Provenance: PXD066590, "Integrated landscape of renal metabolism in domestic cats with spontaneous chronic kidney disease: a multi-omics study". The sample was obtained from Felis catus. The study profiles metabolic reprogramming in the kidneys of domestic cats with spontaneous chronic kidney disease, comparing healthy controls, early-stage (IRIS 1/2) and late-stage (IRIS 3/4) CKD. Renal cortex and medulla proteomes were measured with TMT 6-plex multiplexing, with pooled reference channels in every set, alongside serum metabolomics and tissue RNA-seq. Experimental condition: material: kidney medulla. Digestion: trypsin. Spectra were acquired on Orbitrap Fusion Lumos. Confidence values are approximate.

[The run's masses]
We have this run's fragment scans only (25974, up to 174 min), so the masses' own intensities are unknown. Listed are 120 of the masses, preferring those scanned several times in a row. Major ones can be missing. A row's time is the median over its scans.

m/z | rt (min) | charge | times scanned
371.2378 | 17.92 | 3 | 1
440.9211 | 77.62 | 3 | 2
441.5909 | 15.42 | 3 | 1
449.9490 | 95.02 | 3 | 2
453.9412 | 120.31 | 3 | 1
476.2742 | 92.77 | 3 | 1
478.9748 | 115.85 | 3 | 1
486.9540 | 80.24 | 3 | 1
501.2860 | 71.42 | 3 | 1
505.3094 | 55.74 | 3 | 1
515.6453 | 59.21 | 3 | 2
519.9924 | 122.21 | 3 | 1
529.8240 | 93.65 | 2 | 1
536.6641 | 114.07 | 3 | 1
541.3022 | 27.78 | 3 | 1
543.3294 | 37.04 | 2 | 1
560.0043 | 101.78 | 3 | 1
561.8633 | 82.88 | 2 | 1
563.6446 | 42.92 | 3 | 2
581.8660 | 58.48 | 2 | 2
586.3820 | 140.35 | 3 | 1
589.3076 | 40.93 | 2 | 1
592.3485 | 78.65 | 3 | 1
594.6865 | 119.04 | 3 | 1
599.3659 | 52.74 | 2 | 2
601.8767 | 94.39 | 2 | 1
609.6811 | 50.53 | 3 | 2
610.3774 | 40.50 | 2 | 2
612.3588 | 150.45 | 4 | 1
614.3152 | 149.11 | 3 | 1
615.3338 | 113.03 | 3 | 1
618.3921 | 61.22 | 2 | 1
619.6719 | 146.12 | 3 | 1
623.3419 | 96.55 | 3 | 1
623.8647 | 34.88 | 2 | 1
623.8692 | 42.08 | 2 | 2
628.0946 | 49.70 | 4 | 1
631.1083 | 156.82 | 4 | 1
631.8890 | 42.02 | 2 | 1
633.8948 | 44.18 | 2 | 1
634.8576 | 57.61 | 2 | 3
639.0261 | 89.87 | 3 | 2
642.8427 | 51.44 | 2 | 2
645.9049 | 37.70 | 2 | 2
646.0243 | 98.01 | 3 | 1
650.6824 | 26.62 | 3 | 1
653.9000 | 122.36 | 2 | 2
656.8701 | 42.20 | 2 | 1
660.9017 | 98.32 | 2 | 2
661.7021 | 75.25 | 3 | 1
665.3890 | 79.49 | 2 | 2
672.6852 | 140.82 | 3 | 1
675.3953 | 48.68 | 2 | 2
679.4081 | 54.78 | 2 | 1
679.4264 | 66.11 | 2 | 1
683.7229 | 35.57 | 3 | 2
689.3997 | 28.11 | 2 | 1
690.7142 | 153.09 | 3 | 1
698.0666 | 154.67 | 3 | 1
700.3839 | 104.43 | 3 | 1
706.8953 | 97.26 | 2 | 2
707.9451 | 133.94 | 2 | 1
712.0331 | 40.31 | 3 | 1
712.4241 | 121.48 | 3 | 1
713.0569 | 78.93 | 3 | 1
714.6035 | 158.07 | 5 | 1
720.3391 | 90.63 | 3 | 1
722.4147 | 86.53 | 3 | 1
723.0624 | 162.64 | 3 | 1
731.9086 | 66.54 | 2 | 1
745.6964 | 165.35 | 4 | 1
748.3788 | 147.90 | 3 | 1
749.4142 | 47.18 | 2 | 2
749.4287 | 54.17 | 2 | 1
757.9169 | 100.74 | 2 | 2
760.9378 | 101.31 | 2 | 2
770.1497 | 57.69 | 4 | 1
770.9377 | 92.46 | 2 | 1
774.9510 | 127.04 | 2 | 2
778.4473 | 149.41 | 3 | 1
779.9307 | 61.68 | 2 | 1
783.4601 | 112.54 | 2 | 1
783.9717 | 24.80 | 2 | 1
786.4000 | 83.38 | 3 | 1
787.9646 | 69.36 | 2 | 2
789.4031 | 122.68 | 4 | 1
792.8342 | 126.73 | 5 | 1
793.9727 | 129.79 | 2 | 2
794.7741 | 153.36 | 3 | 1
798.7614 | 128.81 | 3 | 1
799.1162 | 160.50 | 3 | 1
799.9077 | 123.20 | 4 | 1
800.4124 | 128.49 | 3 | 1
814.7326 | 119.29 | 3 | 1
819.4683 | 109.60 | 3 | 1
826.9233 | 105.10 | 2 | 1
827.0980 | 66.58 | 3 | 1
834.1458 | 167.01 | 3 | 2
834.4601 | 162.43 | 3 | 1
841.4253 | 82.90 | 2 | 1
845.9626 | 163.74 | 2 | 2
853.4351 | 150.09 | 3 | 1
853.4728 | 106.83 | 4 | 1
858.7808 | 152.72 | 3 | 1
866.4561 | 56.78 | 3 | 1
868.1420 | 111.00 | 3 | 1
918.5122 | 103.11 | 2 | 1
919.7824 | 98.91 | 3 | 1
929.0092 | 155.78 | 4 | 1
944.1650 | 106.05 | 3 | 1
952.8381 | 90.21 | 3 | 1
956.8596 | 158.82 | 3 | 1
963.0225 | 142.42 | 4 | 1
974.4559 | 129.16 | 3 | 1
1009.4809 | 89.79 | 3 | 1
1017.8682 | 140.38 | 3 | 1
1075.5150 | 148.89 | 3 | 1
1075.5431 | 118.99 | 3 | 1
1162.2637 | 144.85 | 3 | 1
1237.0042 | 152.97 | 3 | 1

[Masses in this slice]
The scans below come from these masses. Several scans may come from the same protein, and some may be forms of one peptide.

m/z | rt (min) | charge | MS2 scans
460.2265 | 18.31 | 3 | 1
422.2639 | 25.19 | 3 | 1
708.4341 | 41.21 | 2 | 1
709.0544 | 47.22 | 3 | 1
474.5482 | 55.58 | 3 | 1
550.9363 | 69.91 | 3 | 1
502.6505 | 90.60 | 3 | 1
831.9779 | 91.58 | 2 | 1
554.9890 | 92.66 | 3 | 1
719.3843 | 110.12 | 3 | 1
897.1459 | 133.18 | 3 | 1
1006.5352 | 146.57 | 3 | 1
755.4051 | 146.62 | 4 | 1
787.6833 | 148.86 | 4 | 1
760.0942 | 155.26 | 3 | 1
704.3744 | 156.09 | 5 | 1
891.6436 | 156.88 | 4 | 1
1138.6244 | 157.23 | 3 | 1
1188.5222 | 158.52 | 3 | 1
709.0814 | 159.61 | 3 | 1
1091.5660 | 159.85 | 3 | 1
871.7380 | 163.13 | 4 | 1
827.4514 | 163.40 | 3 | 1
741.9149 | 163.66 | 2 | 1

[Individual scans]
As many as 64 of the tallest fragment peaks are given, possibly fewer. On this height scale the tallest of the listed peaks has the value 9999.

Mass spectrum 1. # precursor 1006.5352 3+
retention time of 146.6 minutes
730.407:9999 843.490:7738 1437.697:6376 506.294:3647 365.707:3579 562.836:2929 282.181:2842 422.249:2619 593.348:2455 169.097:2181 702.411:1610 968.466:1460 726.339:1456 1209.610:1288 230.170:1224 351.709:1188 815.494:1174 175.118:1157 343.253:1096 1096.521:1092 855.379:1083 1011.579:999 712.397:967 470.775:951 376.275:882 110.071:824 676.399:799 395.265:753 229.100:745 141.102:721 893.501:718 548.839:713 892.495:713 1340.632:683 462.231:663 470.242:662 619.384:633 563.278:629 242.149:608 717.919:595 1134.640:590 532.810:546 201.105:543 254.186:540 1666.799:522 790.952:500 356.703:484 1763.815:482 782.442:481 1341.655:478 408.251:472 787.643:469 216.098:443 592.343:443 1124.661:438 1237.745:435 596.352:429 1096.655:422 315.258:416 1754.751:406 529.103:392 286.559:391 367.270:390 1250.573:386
Peaks accounted for: 175.118 y1 +R, 462.231 y4 +ATD, 563.278 y5 +T, 726.339 y6 +Y, 855.379 y7 +E, 968.466 y8 +L, 1096.521 y9 +Q, 1209.610 y10 +L, 1437.697 y12 +PM, 1666.799 y14 +TQ, 343.253 b1 +(tmt)-L, 593.348 b3 +YS, 730.407 b4 +H, 365.707 b4++, 843.490 b5 +I, 422.249 b5++, 470.775 b6++ +P, 1011.579 b7 +A, 506.294 b7++, 1124.661 b8 +L, 562.836 b8++, 1237.745 b9 +L, 676.399 b10++ +N, 790.952 b12++ +TQ, 1763.815 y15-NH3, 712.397 b4-H2O, 356.703 b4-H2O++, 717.919 b11-H2O++, 782.442 b12-NH3++, 315.258 a1, 702.411 a4, 815.494 a5, 141.102 internal-PA-CO, 169.097 internal-PA, 201.105 internal-PM-CO, 216.098 internal-NT, 229.100 internal-PM, 242.149 internal-LQ, 282.181 internal-IPA, 395.265 internal-IPAL, 470.242 internal-QPML, 110.071 immonium H, 230.170 intact tag
ID: (tmt)-LYSHIPALLNTQPMLQLEYTATDR 99%

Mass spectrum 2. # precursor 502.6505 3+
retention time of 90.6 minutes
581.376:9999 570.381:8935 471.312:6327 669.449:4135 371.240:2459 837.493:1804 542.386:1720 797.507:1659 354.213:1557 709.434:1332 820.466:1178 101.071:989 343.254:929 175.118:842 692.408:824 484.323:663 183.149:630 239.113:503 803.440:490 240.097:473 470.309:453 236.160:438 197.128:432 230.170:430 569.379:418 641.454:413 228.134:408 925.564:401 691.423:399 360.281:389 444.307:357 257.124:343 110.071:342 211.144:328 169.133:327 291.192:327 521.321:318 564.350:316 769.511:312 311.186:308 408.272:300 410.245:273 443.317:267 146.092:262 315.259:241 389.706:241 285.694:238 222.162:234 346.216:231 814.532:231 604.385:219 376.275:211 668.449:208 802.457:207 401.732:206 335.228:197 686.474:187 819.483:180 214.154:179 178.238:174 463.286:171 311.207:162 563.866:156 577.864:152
Peaks accounted for: 175.118 y1 +R, 371.240 y3 +PV, 484.323 y4 +L, 581.376 y5 +P, 291.192 y5++, 709.434 y6 +Q, 837.493 y7 +Q, 343.254 b1 +(tmt)-L, 471.312 b2 +Q, 570.381 b3 +V, 669.449 b4 +V, 797.507 b5 +Q, 925.564 b6 +Q, 354.213 y3-NH3, 564.350 y5-NH3, 692.408 y6-NH3, 820.466 y7-NH3, 315.259 a1, 443.317 a2, 542.386 a3, 641.454 a4, 769.511 a5, 169.133 internal-PV-CO, 183.149 internal-PL-CO, 197.128 internal-PV, 211.144 internal-PL, 228.134 internal-QV, 257.124 internal-QQ, 101.071 immonium Q, 230.170 intact tag
ID: (tmt)-LQVVQQPLPVR 99%

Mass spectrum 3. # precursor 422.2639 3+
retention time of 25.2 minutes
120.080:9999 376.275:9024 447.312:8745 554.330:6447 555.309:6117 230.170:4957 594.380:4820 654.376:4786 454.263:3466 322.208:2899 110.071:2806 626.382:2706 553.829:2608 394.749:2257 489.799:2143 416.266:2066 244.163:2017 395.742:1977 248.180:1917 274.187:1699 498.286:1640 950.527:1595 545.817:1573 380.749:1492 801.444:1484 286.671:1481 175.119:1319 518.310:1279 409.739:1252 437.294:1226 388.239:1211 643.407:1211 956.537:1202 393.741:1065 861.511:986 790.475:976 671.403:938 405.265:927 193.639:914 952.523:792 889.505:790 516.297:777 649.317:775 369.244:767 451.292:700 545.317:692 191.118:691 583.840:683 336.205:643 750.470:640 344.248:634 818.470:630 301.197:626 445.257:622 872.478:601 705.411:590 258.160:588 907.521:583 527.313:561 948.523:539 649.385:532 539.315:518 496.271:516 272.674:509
Peaks accounted for: 376.275 y1 +K(tmt), 447.312 y2 +A, 594.380 y3 +F, 750.470 y5 +GV, 193.639 b1++ +(tmt)-R, 258.160 b2++ +E, 286.671 b3++ +G, 671.403 b4 +V, 336.205 b4++, 818.470 b5 +F, 409.739 b5++, 889.505 b6 +A, 445.257 b6++, 498.286 b2-NH3, 554.330 b3-H2O, 555.309 b3-NH3, 654.376 b4-NH3, 801.444 b5-NH3, 872.478 b6-NH3, 643.407 a4, 790.475 a5, 861.511 a6, 120.080 immonium F, 230.170 intact tag
ID: (tmt)-REGVFAK(tmt) 99%

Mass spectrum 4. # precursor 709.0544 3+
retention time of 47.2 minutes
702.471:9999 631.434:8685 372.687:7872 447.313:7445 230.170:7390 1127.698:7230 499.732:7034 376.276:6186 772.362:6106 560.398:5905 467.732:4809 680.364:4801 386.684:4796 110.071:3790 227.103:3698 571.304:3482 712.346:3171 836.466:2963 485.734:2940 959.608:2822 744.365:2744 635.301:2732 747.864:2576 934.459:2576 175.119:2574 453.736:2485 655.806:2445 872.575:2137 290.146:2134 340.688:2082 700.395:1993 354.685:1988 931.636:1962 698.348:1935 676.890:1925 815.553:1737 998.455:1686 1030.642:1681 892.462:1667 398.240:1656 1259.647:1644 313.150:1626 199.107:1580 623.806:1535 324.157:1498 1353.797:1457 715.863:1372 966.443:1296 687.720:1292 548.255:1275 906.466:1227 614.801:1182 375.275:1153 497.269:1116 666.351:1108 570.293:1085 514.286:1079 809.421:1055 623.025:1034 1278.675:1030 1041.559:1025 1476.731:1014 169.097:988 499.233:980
Peaks accounted for: 376.276 y1 +K(tmt), 447.313 y2 +A, 560.398 y3 +L, 631.434 y4 +A, 702.471 y5 +A, 815.553 y6 +L, 872.575 y7 +G, 959.608 y8 +S, 1030.642 y9 +A, 1127.698 y10 +P, 1353.797 y12 +PE, 635.301 b4, 772.362 b5 +H, 386.684 b5++, 998.455 b7 +PE, 499.732 b7++, 548.255 b8++ +P, 655.806 b11++ +ASG, 712.346 b12++ +L, 747.864 b13++ +A, 514.286 b3-CH4SO, 571.304 b4-CH4SO, 934.459 b7-CH4SO, 744.365 a5, 687.720 p-CH4SO+++, 169.097 internal-PA, 199.107 internal-PE-CO, 227.103 internal-PE, 313.150 internal-PASG, 324.157 internal-PEP, 497.269 internal-PASGLA, 110.071 immonium H, 230.170 intact tag
ID: (tmt)-SNM(ox)GHPEPASGLAALAK(tmt) 99%

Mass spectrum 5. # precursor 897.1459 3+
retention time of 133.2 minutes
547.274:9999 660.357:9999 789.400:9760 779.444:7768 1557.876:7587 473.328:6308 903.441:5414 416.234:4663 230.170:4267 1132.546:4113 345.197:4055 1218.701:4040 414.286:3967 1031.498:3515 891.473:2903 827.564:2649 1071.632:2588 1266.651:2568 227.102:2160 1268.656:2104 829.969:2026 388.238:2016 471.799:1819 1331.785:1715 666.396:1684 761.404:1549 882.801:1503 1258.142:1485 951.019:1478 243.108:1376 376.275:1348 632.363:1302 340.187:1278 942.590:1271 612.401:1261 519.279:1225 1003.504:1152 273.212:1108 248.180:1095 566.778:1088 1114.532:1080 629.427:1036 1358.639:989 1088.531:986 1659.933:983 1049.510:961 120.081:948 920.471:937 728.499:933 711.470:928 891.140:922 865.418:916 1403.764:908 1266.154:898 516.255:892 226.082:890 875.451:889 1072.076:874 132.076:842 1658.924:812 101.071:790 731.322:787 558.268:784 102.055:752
Peaks accounted for: 376.275 y1 +K(tmt), 473.328 y2 +P, 629.427 y3 +R, 728.499 y4 +V, 827.564 y5 +V, 414.286 y5++, 942.590 y6 +D, 471.799 y6++, 1071.632 y7 +E, 1218.701 y8 +F, 1331.785 y9 +L, 666.396 y9++, 1557.876 y11 +PE, 779.444 y11++, 1658.924 y12 +T, 829.969 y12++, 951.019 y14++ +NQ, 1072.076 y16++ +LE, 345.197 b1 +(tmt)-D, 416.234 b2 +A, 547.274 b3 +M, 660.357 b4 +L, 789.400 b5 +E, 903.441 b6 +N, 1031.498 b7 +Q, 1132.546 b8 +T, 1358.639 b10 +PE, 612.401 y3-NH3, 711.470 y4-NH3, 1114.532 b8-H2O, 388.238 a2, 519.279 a3, 632.363 a4, 761.404 a5, 875.451 a6, 1003.504 a7, 891.140 p-H2O+++, 891.473 p-NH3+++, 227.102 internal-PE, 243.108 internal-NQ, 340.187 internal-PEL, 731.322 internal-PELFED, 101.071 immonium Q, 102.055 immonium E, 120.081 immonium F, 230.170 intact tag, 1659.933 y12 isotope
ID: (tmt)-DAMLENQTPELFEDVVRPK(tmt) 99%

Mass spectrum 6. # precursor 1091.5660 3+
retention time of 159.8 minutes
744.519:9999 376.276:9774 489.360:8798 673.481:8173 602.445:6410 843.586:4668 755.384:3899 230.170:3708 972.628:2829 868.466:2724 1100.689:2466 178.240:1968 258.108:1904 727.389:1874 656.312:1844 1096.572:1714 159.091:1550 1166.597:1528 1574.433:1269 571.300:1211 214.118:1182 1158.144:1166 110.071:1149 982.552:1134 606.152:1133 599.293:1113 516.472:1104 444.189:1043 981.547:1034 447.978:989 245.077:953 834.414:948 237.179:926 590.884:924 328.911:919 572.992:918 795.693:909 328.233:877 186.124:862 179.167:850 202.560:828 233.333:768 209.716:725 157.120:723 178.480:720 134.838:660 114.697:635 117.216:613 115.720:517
Peaks accounted for: 376.276 y1 +K(tmt), 489.360 y2 +L, 602.445 y3 +L, 673.481 y4 +A, 744.519 y5 +A, 843.586 y6 +V, 972.628 y7 +E, 1100.689 y8 +Q, 214.118 b2 +NV, 599.293 b5 +TFH, 656.312 b6 +G, 755.384 b7 +V, 868.466 b8 +L, 981.547 b9 +L, 1096.572 b10 +D, 186.124 a2, 571.300 a5, 727.389 a7, 245.077 internal-DE, 258.108 internal-QE, 444.189 internal-WQE, 110.071 immonium H, 159.091 immonium W, 230.170 intact tag, 982.552 b9 isotope
ID: NVTFHGVLLDSLMDEGGNSWQEVAALLK(tmt) 99%

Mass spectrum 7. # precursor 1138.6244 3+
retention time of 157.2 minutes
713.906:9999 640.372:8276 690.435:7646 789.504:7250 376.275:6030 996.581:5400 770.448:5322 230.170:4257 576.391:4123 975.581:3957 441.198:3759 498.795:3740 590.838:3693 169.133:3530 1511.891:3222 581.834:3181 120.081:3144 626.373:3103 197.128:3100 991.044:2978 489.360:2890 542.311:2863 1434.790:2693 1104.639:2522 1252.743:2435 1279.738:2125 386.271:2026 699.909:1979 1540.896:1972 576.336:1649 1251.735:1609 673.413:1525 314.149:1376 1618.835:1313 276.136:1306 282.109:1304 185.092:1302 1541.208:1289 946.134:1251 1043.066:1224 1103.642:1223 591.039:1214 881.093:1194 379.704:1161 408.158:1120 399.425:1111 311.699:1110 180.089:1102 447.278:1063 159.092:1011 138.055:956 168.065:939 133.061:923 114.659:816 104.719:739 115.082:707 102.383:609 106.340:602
Peaks accounted for: 376.275 y1 +K(tmt), 489.360 y2 +L, 576.391 y3 +S, 690.435 y4 +N, 789.504 y5 +V, 975.581 y6 +W, 1103.642 y7 +Q, 1434.790 y10 +PSF, 386.271 b1 +(tmt)-R, 996.581 b6, 498.795 b6++, 542.311 b7++ +S, 590.838 b8++ +P, 1279.738 b9 +V, 640.372 b9++, 713.906 b10++ +F, 770.448 b11++ +L, 673.413 y4-NH3, 581.834 b8-H2O++, 1251.735 a9, 169.133 internal-PV-CO, 185.092 internal-SP, 197.128 internal-PV, 276.136 internal-FQ, 441.198 internal-PVED, 120.081 immonium F, 159.092 immonium W, 230.170 intact tag, 1252.743 a9 isotope
ID: (tmt)-RPVLWDSPVFLPVEDPSFQWVNSLK(tmt) 99%

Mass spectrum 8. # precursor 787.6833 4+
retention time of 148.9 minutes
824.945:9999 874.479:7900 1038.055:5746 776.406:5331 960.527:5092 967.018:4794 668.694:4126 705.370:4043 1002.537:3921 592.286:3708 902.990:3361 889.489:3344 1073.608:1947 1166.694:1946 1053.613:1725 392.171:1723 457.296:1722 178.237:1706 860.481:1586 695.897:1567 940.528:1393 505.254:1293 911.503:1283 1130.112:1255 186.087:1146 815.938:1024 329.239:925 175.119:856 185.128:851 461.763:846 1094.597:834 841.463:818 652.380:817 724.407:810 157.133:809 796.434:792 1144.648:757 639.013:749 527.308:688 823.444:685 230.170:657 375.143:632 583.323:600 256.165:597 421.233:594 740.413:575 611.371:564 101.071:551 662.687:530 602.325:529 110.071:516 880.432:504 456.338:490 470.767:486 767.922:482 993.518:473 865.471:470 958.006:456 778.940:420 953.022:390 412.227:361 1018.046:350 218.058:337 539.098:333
Peaks accounted for: 175.119 y1 +R, 392.171 y3 +GC(cam), 505.254 y4 +L, 592.286 y5 +S, 705.370 y6 +L, 776.406 y7 +A, 889.489 y8 +I, 960.527 y9 +A, 1073.608 y10 +I, 1144.648 y11 +A, 329.239 b1 +(tmt)-V, 457.296 b2 +Q, 611.371 b4 +PG, 740.413 b5 +E, 841.463 b6 +T, 940.528 b7 +V, 1053.613 b8 +L, 1166.694 b9 +I, 652.380 b10++ +H, 695.897 b11++ +S, 724.407 b12++ +G, 767.922 b13++ +S, 796.434 b14++ +G, 824.945 b15++ +G, 874.479 b16++ +V, 902.990 b17++ +G, 967.018 b18++ +Q, 1002.537 b19++ +A, 1038.055 b20++ +A, 1094.597 b21++ +I, 1130.112 b22++ +A, 375.143 y3-NH3, 823.444 b6-H2O, 815.938 b15-H2O++, 958.006 b18-H2O++, 157.133 internal-AI-CO, 185.128 internal-AI, 186.087 internal-GQ, 218.058 internal-GC(cam), 256.165 internal-AAI, 101.071 immonium Q, 110.071 immonium H, 230.170 intact tag
ID: (tmt)-VQPGETVLIHSGSGGVGQAAIAIALSLGC(cam)R 99%

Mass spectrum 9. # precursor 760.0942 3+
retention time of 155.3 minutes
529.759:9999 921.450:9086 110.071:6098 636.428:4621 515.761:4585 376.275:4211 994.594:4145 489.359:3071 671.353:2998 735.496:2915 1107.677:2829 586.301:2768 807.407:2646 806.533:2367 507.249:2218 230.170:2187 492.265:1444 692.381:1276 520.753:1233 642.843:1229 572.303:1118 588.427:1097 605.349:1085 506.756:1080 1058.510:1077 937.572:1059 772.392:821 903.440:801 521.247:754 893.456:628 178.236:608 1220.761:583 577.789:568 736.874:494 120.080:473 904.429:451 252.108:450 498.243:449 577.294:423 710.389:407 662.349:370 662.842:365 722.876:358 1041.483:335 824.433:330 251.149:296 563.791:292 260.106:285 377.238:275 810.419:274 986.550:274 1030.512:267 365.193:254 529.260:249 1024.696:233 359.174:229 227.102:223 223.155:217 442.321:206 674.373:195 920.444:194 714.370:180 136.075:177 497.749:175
Peaks accounted for: 376.275 y1 +K(tmt), 489.359 y2 +L, 636.428 y3 +F, 735.496 y4 +V, 806.533 y5 +A, 937.572 y6 +M, 994.594 y7 +G, 1107.677 y8 +L, 1220.761 y9 +L, 377.238 b1 +(tmt)-F, 492.265 b2 +D, 605.349 b3 +L, 692.381 b4 +S, 807.407 b5 +N(deam), 921.450 b6 +N, 1058.510 b7 +H, 529.759 b7++, 586.301 b8++ +L, 642.843 b9++ +L, 671.353 b10++ +G, 736.874 b11++ +M, 772.392 b12++ +A, 674.373 b4-H2O, 903.440 b6-H2O, 904.429 b6-NH3, 1041.483 b7-NH3, 520.753 b7-H2O++, 521.247 b7-NH3++, 577.294 b8-H2O++, 577.789 b8-NH3++, 662.349 b10-H2O++, 662.842 b10-NH3++, 893.456 a6, 1030.512 a7, 223.155 internal-HL-CO, 251.149 internal-HL, 252.108 internal-NH, 260.106 internal-GMA, 359.174 internal-GMAV, 365.193 internal-NHL, 110.071 immonium H, 120.080 immonium F, 230.170 intact tag
ID: (tmt)-FDLSN(deam)NHLLGMAVFLK(tmt) 95%

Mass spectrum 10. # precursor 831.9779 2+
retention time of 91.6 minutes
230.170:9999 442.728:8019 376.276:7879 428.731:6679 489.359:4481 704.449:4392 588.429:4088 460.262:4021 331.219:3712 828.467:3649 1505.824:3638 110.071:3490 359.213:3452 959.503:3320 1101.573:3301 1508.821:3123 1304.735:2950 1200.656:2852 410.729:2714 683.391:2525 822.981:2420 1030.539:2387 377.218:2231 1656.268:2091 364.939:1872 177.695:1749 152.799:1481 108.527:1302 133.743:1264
Peaks accounted for: 376.276 y1 +K(tmt), 704.449 y5, 1304.735 y11, 359.213 b1 +(tmt)-E, 460.262 b2 +T, 828.467 b6, 959.503 b7 +M, 1030.539 b8 +A, 1101.573 b9 +A, 1200.656 b10 +V, 331.219 a1, 822.981 p-H2O++, 230.170 intact tag
ID: (tmt)-ETGPTLMAAVSK(tmt) 99%

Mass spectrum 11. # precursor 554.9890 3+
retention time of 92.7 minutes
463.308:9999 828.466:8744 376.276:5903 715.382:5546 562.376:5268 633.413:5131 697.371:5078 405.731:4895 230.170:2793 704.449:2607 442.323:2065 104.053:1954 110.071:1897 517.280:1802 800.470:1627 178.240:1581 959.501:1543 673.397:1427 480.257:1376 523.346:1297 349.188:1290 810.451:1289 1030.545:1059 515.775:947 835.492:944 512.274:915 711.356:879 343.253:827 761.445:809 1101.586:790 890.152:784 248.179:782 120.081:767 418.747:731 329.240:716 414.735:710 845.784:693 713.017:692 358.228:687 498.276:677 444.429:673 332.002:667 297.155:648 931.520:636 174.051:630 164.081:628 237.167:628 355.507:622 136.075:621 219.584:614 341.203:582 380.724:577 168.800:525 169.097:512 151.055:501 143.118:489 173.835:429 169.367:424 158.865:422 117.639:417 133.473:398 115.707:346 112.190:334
Same neutral mass as scan 10, in a different charge state. Shared peaks include that scan's b6, b7, b8, b9, y1 and y5.
Peaks accounted for: 376.276 y1 +K(tmt), 463.308 y2 +S, 562.376 y3 +V, 633.413 y4 +A, 704.449 y5 +A, 835.492 y6 +M, 517.280 b3 +(tmt)-ETG, 715.382 b5 +PT, 828.466 b6 +L, 959.501 b7 +M, 1030.545 b8 +A, 1101.586 b9 +A, 697.371 b5-H2O, 810.451 b6-H2O, 800.470 a6, 104.053 immonium M, 230.170 intact tag
ID: (tmt)-ETGPTLMAAVSK(tmt) 99%

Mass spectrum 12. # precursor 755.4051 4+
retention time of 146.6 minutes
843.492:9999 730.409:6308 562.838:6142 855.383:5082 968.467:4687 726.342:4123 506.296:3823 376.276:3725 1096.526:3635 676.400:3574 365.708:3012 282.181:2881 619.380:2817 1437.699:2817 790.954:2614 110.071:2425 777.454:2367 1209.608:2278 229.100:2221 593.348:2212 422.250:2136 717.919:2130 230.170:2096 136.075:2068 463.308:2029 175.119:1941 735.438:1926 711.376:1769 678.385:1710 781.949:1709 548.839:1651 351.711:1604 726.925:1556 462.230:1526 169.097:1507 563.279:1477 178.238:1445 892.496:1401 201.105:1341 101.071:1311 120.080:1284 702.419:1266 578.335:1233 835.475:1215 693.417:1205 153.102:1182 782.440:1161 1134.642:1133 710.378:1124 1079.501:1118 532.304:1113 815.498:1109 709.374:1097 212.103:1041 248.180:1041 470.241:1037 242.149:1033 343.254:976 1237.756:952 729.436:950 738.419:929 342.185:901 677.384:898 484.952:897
Peaks accounted for: 175.119 y1 +R, 462.230 y4 +ATD, 563.279 y5 +T, 726.342 y6 +Y, 855.383 y7 +E, 968.467 y8 +L, 1096.526 y9 +Q, 1209.608 y10 +L, 1437.699 y12 +PM, 343.254 b1 +(tmt)-L, 593.348 b3 +YS, 730.409 b4 +H, 365.708 b4++, 843.492 b5 +I, 422.250 b5++, 506.296 b7++ +PA, 562.838 b8++ +L, 1237.756 b9 +L, 619.380 b9++, 676.400 b10++ +N, 726.925 b11++ +T, 790.954 b12++ +Q, 1079.501 y9-NH3, 717.919 b11-H2O++, 781.949 b12-H2O++, 782.440 b12-NH3++, 815.498 a5, 169.097 internal-PA, 201.105 internal-PM-CO, 229.100 internal-PM, 242.149 internal-LQ, 282.181 internal-IPA, 342.185 internal-PML, 470.241 internal-QPML, 101.071 immonium Q, 110.071 immonium H, 136.075 immonium Y, 230.170 intact tag
ID: (tmt)-LYSHIPALLNTQPMLQLEYTATDR with an M+1 precursor 99%

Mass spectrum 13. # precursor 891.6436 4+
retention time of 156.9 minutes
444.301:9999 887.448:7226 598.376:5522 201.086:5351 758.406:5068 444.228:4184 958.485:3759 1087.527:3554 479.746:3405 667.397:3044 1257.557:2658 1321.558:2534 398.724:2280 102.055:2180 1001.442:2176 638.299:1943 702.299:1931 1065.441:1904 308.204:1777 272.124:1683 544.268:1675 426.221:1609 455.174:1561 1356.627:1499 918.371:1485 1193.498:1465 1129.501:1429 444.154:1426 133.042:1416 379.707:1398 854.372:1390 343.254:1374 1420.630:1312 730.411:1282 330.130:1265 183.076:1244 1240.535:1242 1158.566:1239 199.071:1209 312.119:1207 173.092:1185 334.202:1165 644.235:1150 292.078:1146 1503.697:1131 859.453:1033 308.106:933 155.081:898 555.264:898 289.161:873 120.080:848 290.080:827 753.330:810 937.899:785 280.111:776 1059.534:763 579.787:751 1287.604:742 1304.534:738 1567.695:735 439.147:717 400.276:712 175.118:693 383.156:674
Peaks accounted for: 175.118 y1 +R, 289.161 y2 +N, 426.221 y3 +H, 555.264 y4 +E, 702.299 y5 +M(ox), 918.371 y7 +TD, 1065.441 y8 +F, 1193.498 y9 +Q, 1321.558 y10 +Q, 1420.630 y11 +V, 1567.695 y12 +F, 937.899 y14++ +C(cam)F, 343.254 b1 +(tmt)-L, 444.301 b2 +T, 598.376 b4 +PG, 758.406 b5 +C(cam), 887.448 b6 +E, 958.485 b7 +A, 1087.527 b8 +E, 1158.566 b9 +A, 1287.604 b10 +E, 638.299 y5-CH4SO, 753.330 y6-CH4SO, 854.372 y7-CH4SO, 1001.442 y8-CH4SO, 1129.501 y9-CH4SO, 1257.557 y10-CH4SO, 1304.534 y10-NH3, 1356.627 y11-CH4SO, 1503.697 y12-CH4SO, 730.411 a5, 859.453 a6, 1059.534 a8, 155.081 internal-PG, 173.092 internal-EA-CO, 183.076 internal-EA-H2O, 201.086 internal-EA, 272.124 internal-AEA, 280.111 internal-C(cam)F-CO, 290.080 internal-C(cam)E, 292.078 internal-MC(cam), 308.106 internal-C(cam)F, 312.119 internal-EAE-H2O, 330.130 internal-EAE, 439.147 internal-MC(cam)F, 444.154 internal-PGC(cam)E, 455.174 internal-C(cam)FF, 644.235 internal-PGC(cam)EAE, 102.055 immonium E, 120.080 immonium F, 133.042 immonium C(cam)
ID: (tmt)-LTPGC(cam)EAEAEAEAMC(cam)FFVQQFTDM(ox)EHNR 99%

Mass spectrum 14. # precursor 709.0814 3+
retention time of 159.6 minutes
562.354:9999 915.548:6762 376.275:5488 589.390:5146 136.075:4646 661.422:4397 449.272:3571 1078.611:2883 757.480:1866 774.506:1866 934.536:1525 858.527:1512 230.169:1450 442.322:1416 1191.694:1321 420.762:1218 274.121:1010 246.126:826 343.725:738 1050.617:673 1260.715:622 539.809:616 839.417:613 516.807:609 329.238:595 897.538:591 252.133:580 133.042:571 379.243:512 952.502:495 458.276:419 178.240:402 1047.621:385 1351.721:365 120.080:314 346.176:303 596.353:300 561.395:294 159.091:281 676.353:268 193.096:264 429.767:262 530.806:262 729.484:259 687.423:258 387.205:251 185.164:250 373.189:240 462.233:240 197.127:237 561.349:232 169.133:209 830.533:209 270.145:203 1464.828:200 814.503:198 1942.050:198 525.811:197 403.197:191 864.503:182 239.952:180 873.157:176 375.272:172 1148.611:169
Peaks accounted for: 376.275 y1 +K(tmt), 562.354 y2 +W, 661.422 y3 +V, 774.506 y4 +L, 934.536 y5 +C(cam), 1047.621 y6 +L, 329.238 b1 +(tmt)-V, 442.322 b2 +L, 589.390 b3 +F, 757.480 b5 +PA, 858.527 b6 +T, 915.548 b7 +G, 1078.611 b8 +Y, 1191.694 b9 +L, 1351.721 b10 +C(cam), 379.243 y4-NH3++, 897.538 b7-H2O, 561.395 a3, 729.484 a5, 830.533 a6, 1050.617 a8, 246.126 internal-LC(cam)-CO, 252.133 internal-PAT-H2O, 270.145 internal-PAT, 274.121 internal-LC(cam), 373.189 internal-C(cam)LV, 387.205 internal-LC(cam)L, 120.080 immonium F, 133.042 immonium C(cam), 136.075 immonium Y, 159.091 immonium W, 230.169 intact tag
ID: (tmt)-VLFPATGYLC(cam)LVWK(tmt) 99%

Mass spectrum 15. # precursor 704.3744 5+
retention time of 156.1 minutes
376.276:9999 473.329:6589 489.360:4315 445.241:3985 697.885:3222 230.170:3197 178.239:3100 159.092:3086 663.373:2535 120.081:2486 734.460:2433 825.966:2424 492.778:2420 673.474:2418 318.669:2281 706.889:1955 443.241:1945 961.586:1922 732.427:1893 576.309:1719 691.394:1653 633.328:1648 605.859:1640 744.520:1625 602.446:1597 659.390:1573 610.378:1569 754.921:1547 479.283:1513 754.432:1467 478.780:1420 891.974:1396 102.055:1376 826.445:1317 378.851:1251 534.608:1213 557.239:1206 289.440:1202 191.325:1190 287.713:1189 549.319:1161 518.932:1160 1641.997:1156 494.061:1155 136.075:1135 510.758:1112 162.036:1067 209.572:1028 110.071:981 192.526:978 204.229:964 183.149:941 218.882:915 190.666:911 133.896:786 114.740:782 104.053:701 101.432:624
Against scan 6, the neutral mass is about 245.16 Da heavier. Recurring here: that scan's y1, y2, y3, y4 and y5.
Peaks accounted for: 376.276 y1 +K(tmt), 489.360 y2 +L, 602.446 y3 +L, 673.474 y4 +A, 744.520 y5 +A, 691.394 b4, 443.241 b6++ +HG, 492.778 b7++ +V, 549.319 b8++ +L, 605.859 b9++ +L, 663.373 b10++ +D, 706.889 b11++ +S, 697.885 b11-H2O++, 754.432 b12-H2O++, 754.921 b12-NH3++, 102.055 immonium E, 104.053 immonium M, 110.071 immonium H, 120.081 immonium F, 159.092 immonium W, 230.170 intact tag
ID: (tmt)-NVTFHGVLLDSLM(ox)DEGGNSWQEVAALLK(tmt) 90%

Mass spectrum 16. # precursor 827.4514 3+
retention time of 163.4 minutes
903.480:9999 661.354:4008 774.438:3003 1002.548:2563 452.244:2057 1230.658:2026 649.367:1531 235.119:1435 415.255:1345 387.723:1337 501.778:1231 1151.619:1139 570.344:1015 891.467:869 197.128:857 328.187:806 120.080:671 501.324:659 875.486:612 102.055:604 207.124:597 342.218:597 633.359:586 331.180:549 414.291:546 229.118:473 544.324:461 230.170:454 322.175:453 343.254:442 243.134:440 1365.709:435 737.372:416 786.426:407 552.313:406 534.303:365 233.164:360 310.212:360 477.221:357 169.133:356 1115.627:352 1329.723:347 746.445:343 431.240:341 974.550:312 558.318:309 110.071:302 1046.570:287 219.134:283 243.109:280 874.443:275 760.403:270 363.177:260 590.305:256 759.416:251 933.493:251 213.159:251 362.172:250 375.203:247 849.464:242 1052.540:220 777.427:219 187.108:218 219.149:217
Peaks accounted for: 219.134 y2 +LS, 415.255 y4 +PV, 552.313 y5 +H, 649.367 y6 +P, 777.427 y7 +Q, 891.467 y8 +N, 1151.619 y10 +FL, 1365.709 y12 +DV, 343.254 b1 +(tmt)-I, 414.291 b2 +A, 501.324 b3 +S, 661.354 b4 +C(cam), 774.438 b5 +L, 903.480 b6 +E, 1002.548 b7 +V, 1115.627 b8 +L, 1230.658 b9 +D, 1329.723 b10 +V, 534.303 y5-H2O, 759.416 y7-H2O, 760.403 y7-NH3, 874.443 y8-NH3, 633.359 a4, 746.445 a5, 875.486 a6, 974.550 a7, 169.133 internal-PV-CO, 197.128 internal-PV, 207.124 internal-PH-CO, 213.159 internal-VL, 229.118 internal-EV, 235.119 internal-PH, 243.109 internal-NQ, 243.134 internal-LE, 310.212 internal-PVL, 328.187 internal-VLD, 362.172 internal-DVF, 363.177 internal-QPH, 375.203 internal-FLN, 431.240 internal-PHPV, 477.221 internal-NQPH, 544.324 internal-PHPVL, 102.055 immonium E, 110.071 immonium H, 120.080 immonium F, 230.170 intact tag
ID: (tmt)-IASC(cam)LEVLDVFLNQPHPVLS 99%

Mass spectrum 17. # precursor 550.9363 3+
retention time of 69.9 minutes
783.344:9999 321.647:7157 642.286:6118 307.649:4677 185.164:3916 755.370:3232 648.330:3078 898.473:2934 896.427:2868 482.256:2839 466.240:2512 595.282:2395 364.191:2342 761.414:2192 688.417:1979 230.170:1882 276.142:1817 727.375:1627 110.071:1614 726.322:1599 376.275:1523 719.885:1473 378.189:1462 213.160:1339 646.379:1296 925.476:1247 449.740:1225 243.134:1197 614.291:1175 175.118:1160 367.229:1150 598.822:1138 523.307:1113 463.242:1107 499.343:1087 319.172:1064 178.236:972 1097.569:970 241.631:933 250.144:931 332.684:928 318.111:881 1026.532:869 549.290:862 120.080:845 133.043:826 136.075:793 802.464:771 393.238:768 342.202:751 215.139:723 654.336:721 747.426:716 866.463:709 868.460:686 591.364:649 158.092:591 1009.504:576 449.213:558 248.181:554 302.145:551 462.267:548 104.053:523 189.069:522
Peaks accounted for: 175.118 y1 +R, 319.172 y3 +SG, 466.240 y4 +F, 595.282 y5 +E, 726.322 y6 +M, 783.344 y7 +G, 896.427 y8 +L, 1009.504 y9 +L, 367.229 b1 +(tmt)-H, 482.256 b2 +D, 241.631 b2++, 642.286 b3 +C(cam), 321.647 b3++, 755.370 b4 +L, 378.189 b4++, 868.460 b5 +L, 925.476 b6 +G, 463.242 b6++, 158.092 y1-NH3, 302.145 y3-NH3, 449.213 y4-NH3, 614.291 a3, 727.375 a4, 189.069 internal-GM, 318.111 internal-GME, 104.053 immonium M, 110.071 immonium H, 120.080 immonium F, 133.043 immonium C(cam), 230.170 intact tag
ID: (tmt)-HDC(cam)LLGMEFSGR 99%

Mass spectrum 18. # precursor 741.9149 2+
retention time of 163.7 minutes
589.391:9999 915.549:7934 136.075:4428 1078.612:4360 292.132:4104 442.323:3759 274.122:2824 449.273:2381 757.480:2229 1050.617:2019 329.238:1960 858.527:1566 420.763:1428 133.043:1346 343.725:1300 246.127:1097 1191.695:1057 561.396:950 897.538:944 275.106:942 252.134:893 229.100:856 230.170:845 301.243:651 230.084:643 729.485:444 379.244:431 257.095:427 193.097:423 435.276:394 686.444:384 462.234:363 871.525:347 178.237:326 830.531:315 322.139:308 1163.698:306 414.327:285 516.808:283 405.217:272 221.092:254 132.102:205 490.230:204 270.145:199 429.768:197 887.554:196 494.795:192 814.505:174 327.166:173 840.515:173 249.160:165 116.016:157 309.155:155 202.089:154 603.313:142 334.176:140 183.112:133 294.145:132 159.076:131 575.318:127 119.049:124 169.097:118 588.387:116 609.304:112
Against scan 14, the neutral mass is about 642.41 Da lighter. The peaks in common include scan 14's b1, b2, b3, b5, b6, b7, b8 and b9. Moved by the same mass: scan 14's y4 to 132.102 (y1 here), y5 to 292.132 (y2 here), y6 to 405.217 (y3 here).
Peaks accounted for: 132.102 y1 +L, 292.132 y2 +C(cam), 405.217 y3 +L, 329.238 b1 +(tmt)-V, 442.323 b2 +L, 589.391 b3 +F, 686.444 b4 +P, 757.480 b5 +A, 858.527 b6 +T, 915.549 b7 +G, 1078.612 b8 +Y, 1191.695 b9 +L, 274.122 y2-H2O, 840.515 b6-H2O, 897.538 b7-H2O, 301.243 a1, 414.327 a2, 561.396 a3, 729.485 a5, 830.531 a6, 887.554 a7, 1050.617 a8, 1163.698 a9, 159.076 internal-TG, 169.097 internal-PA, 193.097 internal-GY-CO, 221.092 internal-GY, 252.134 internal-PAT-H2O, 270.145 internal-PAT, 322.139 internal-TGY, 327.166 internal-PATG, 334.176 internal-GYL, 490.230 internal-PATGY, 603.313 internal-PATGYL, 133.043 immonium C(cam), 136.075 immonium Y, 230.170 intact tag
ID: (tmt)-VLFPATGYLC(cam)L 99%

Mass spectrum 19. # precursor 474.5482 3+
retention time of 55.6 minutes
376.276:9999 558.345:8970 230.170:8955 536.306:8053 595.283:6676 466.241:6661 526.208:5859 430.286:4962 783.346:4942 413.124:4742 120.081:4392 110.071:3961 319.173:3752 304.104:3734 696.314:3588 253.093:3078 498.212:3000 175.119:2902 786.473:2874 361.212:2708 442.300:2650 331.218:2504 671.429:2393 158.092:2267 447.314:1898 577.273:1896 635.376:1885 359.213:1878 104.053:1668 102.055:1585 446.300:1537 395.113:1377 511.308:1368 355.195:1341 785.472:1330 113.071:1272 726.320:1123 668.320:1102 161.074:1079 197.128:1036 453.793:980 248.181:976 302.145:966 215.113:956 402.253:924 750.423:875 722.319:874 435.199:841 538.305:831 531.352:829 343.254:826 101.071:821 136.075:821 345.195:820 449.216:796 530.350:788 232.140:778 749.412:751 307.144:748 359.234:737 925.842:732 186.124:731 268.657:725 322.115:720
Compared with scan 17, the neutral mass is about 229.16 Da lighter. Shared peaks include scan 17's y1, y3, y4, y5, y6 and y7. Moved by the same mass: scan 17's b2 to 253.093, b3 to 413.124, b4 to 526.208, b6 to 696.314.
Peaks accounted for: 175.119 y1 +R, 232.140 y2 +G, 319.173 y3 +S, 466.241 y4 +F, 595.283 y5 +E, 726.320 y6 +M, 783.346 y7 +G, 253.093 b2 +HD, 413.124 b3 +C(cam), 526.208 b4 +L, 696.314 b6 +LG, 158.092 y1-NH3, 215.113 y2-NH3, 302.145 y3-NH3, 449.216 y4-NH3, 577.273 y5-H2O, 395.113 b3-H2O, 498.212 a4, 668.320 a6, 102.055 immonium E, 104.053 immonium M, 110.071 immonium H, 120.081 immonium F
ID: HDC(cam)LLGMEFSGR 99%

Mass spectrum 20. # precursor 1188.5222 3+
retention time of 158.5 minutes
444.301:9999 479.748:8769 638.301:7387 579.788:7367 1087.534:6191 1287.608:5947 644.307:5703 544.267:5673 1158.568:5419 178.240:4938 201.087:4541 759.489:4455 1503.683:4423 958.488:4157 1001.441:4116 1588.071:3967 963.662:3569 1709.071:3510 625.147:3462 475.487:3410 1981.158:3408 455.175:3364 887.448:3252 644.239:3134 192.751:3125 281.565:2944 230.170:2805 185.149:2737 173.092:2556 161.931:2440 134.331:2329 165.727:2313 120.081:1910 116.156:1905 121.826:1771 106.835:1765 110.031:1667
Peaks accounted for: 444.301 b2 +(tmt)-LT, 887.448 b6, 958.488 b7 +A, 1087.534 b8 +E, 1158.568 b9 +A, 1287.608 b10 +E, 638.301 y5-CH4SO, 1001.441 y8-CH4SO, 455.175 internal-C(cam)FF, 120.081 immonium F, 230.170 intact tag
ID: (tmt)-LTPGC(cam)EAEAEAEAMC(cam)FFVQQFTDM(ox)EHNR 45%; else (tmt)-LTPGC(cam)EAEAEAEAM(ox)C(cam)FFVQQFTDMEHNR 15%

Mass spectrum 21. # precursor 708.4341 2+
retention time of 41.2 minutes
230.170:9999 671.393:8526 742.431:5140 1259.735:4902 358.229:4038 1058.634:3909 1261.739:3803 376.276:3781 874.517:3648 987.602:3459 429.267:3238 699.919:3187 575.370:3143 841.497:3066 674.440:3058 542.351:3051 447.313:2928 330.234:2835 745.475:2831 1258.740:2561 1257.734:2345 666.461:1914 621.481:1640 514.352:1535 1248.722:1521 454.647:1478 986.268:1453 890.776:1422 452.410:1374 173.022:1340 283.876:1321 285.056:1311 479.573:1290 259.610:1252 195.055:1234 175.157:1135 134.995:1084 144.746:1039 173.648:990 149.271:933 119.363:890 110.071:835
Peaks accounted for: 376.276 y1 +K(tmt), 447.313 y2 +A, 575.370 y3 +Q, 674.440 y4 +V, 745.475 y5 +A, 874.517 y6 +E, 987.602 y7 +L, 1058.634 y8 +A, 358.229 b1 +(tmt)-Q, 429.267 b2 +A, 542.351 b3 +L, 671.393 b4 +E, 742.431 b5 +A, 841.497 b6 +V, 330.234 a1, 514.352 a3, 699.919 p-NH3++, 230.170 intact tag
ID: (tmt)-QALEAVQAK(tmt) 99%

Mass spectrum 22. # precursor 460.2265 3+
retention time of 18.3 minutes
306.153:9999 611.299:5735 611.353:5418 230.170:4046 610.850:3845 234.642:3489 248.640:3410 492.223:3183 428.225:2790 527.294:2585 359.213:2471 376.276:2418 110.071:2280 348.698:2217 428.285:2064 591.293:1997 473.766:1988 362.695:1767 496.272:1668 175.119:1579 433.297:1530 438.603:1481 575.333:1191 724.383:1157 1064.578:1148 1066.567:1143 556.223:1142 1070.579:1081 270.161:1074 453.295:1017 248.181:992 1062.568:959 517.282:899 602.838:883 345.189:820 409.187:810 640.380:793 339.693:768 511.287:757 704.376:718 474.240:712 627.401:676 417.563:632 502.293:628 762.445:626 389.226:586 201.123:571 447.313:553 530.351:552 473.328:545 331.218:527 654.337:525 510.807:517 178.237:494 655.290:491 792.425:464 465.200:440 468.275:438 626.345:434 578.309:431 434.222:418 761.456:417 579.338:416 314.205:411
Peaks accounted for: 175.119 y1 +R, 409.187 y3 +SM(ox), 556.223 y4 +M(ox), 655.290 y5 +V, 359.213 b1 +(tmt)-E, 496.272 b2 +H, 248.640 b2++, 611.299 b3 +D, 306.153 b3++, 724.383 b4 +L, 362.695 b4++, 345.189 y3-CH4SO, 492.223 y4-CH4SO, 591.293 y5-CH4SO, 704.376 y6-CH4SO, 331.218 a1, 468.275 a2, 110.071 immonium H, 230.170 intact tag
ID: (tmt)-EHDLVM(ox)SM(ox)R 99%

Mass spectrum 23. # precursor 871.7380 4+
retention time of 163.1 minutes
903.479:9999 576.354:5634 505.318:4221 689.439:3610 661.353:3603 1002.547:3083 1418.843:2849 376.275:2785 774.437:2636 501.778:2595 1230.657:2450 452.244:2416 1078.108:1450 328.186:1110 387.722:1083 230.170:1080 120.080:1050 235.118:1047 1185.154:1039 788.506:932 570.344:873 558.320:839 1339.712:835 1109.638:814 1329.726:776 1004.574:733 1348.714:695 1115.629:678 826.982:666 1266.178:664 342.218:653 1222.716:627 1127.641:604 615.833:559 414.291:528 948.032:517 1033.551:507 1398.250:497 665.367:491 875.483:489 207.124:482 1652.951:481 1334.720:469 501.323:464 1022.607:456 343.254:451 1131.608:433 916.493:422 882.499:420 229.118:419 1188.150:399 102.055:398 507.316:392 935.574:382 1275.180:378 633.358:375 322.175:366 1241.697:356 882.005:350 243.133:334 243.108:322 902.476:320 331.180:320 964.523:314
Against scan 16, this peptide measures about 1003.59 Da heavier. The peaks in common include that scan's b3, b4, b5, b6, b7, b8, b9 and b10. Moved by the same mass: that scan's y2 to 1222.716 (y9 here), y4 to 1418.843 (y11 here), y6 to 1652.951 (y13 here).
Peaks accounted for: 376.275 y1 +K(tmt), 505.318 y2 +E, 576.354 y3 +A, 689.439 y4 +L, 788.506 y5 +V, 935.574 y6 +F, 1022.607 y7 +S, 1109.638 y8 +S, 1222.716 y9 +L, 1418.843 y11 +PV, 1652.951 y13 +PH, 826.982 y13++, 948.032 y15++ +NQ, 1004.574 y16++ +L, 1078.108 y17++ +F, 1127.641 y18++ +V, 1185.154 y19++ +D, 1241.697 y20++ +L, 343.254 b1 +(tmt)-I, 414.291 b2 +A, 501.323 b3 +S, 661.353 b4 +C(cam), 774.437 b5 +L, 903.479 b6 +E, 1002.547 b7 +V, 1115.629 b8 +L, 1230.657 b9 +D, 1329.726 b10 +V, 1033.551 b16++, 1131.608 b18++ +PV, 1188.150 b19++ +L, 1275.180 b21++ +SS, 1348.714 b22++ +F, 1398.250 b23++ +V, 882.005 y14-H2O++, 882.499 y14-NH3++, 1266.178 b21-H2O++, 1339.712 b22-H2O++, 633.358 a4, 875.483 a6, 207.124 internal-PH-CO, 229.118 internal-EV, 235.118 internal-PH, 243.108 internal-NQ, 243.133 internal-LE, 328.186 internal-VLD, 102.055 immonium E, 120.080 immonium F, 230.170 intact tag
ID: (tmt)-IASC(cam)LEVLDVFLNQPHPVLSSFVLAEK(tmt) 99%

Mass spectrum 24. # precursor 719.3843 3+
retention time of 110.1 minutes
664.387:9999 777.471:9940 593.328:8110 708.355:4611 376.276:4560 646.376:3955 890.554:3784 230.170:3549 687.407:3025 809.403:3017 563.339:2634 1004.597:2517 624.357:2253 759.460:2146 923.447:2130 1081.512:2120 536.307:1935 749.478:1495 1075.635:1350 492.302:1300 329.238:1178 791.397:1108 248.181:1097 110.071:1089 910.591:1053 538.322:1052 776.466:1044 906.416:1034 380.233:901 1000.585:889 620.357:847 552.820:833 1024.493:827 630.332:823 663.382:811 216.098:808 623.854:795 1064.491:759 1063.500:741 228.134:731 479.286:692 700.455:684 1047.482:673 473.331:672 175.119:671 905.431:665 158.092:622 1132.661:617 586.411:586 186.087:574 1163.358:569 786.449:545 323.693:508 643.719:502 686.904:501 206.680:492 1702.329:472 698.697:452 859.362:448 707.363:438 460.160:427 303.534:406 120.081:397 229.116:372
Peaks accounted for: 376.276 y1 +K(tmt), 536.307 y2 +C(cam), 593.328 y3 +G, 708.355 y4 +D, 809.403 y5 +T, 923.447 y6 +N, 1024.493 y7 +T, 1081.512 y8 +G, 329.238 b1 +(tmt)-V, 492.302 b2 +Y, 563.339 b3 +A, 664.387 b4 +T, 777.471 b5 +I, 890.554 b6 +L, 1004.597 b7 +N, 1075.635 b8 +A, 1132.661 b9 +G, 791.397 y5-H2O, 905.431 y6-H2O, 906.416 y6-NH3, 1063.500 y8-H2O, 1064.491 y8-NH3, 646.376 b4-H2O, 759.460 b5-H2O, 749.478 a5, 158.092 internal-NA-CO, 186.087 internal-NA, 216.098 internal-TN, 228.134 internal-LN, 230.170 intact tag
ID: (tmt)-VYATILNAGTNTDGC(cam)K(tmt) 99%

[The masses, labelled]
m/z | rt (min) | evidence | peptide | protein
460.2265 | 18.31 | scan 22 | (tmt)-EHDLVM(ox)SM(ox)R | FASN
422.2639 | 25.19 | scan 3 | (tmt)-REGVFAK(tmt) | FASN
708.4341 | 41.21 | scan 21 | (tmt)-QALEAVQAK(tmt) | FASN
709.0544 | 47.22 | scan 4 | (tmt)-SNM(ox)GHPEPASGLAALAK(tmt) | FASN
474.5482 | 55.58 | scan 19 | HDC(cam)LLGMEFSGR | FASN
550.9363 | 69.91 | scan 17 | (tmt)-HDC(cam)LLGMEFSGR | FASN
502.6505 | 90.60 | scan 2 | (tmt)-LQVVQQPLPVR | FASN
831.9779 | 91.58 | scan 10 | (tmt)-ETGPTLMAAVSK(tmt) | FASN
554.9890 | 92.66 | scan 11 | (tmt)-ETGPTLMAAVSK(tmt) | FASN
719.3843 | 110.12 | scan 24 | (tmt)-VYATILNAGTNTDGC(cam)K(tmt) | FASN
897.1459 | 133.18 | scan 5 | (tmt)-DAMLENQTPELFEDVVRPK(tmt) | FASN
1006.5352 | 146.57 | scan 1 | (tmt)-LYSHIPALLNTQPMLQLEYTATDR | FASN
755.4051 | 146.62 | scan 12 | (tmt)-LYSHIPALLNTQPMLQLEYTATDR with an M+1 precursor | FASN
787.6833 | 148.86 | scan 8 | (tmt)-VQPGETVLIHSGSGGVGQAAIAIALSLGC(cam)R | FASN
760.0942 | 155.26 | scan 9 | (tmt)-FDLSN(deam)NHLLGMAVFLK(tmt) | FASN
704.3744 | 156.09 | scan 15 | (tmt)-NVTFHGVLLDSLM(ox)DEGGNSWQEVAALLK(tmt) | FASN
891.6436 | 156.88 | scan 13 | (tmt)-LTPGC(cam)EAEAEAEAMC(cam)FFVQQFTDM(ox)EHNR | FASN
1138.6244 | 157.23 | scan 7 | (tmt)-RPVLWDSPVFLPVEDPSFQWVNSLK(tmt) | FASN
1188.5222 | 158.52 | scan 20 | (tmt)-LTPGC(cam)EAEAEAEAMC(cam)FFVQQFTDM(ox)EHNR (only a guess) | FASN, if the peptide is right
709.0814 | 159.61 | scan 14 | (tmt)-VLFPATGYLC(cam)LVWK(tmt) | FASN
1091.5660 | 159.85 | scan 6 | NVTFHGVLLDSLMDEGGNSWQEVAALLK(tmt) | FASN
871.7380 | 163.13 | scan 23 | (tmt)-IASC(cam)LEVLDVFLNQPHPVLSSFVLAEK(tmt) | FASN
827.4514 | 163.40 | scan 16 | (tmt)-IASC(cam)LEVLDVFLNQPHPVLS | FASN
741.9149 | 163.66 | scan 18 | (tmt)-VLFPATGYLC(cam)L | FASN

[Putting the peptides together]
- Scans 1, 2, 3, 4, 5, 6, 7, 8, 9, 10, 11, 12, 13, 14, 15, 16, 17, 18, 19, 21, 22, 23 and 24: 19 peptides of Fatty acid synthase (FASN, A0ABI7YDG3). These scans cover residues 395-410, 480-496, 527-537, 820-826, 1038-1051, 1407-1430, 1433-1441, 1561-1585, 1750-1761, 1820-1849, 1927-1970, 2022-2033, 2132-2150, 2243-2269, 2325-2333 and 2512-2539 of its 2668 residues. Scan 20 may belong here too.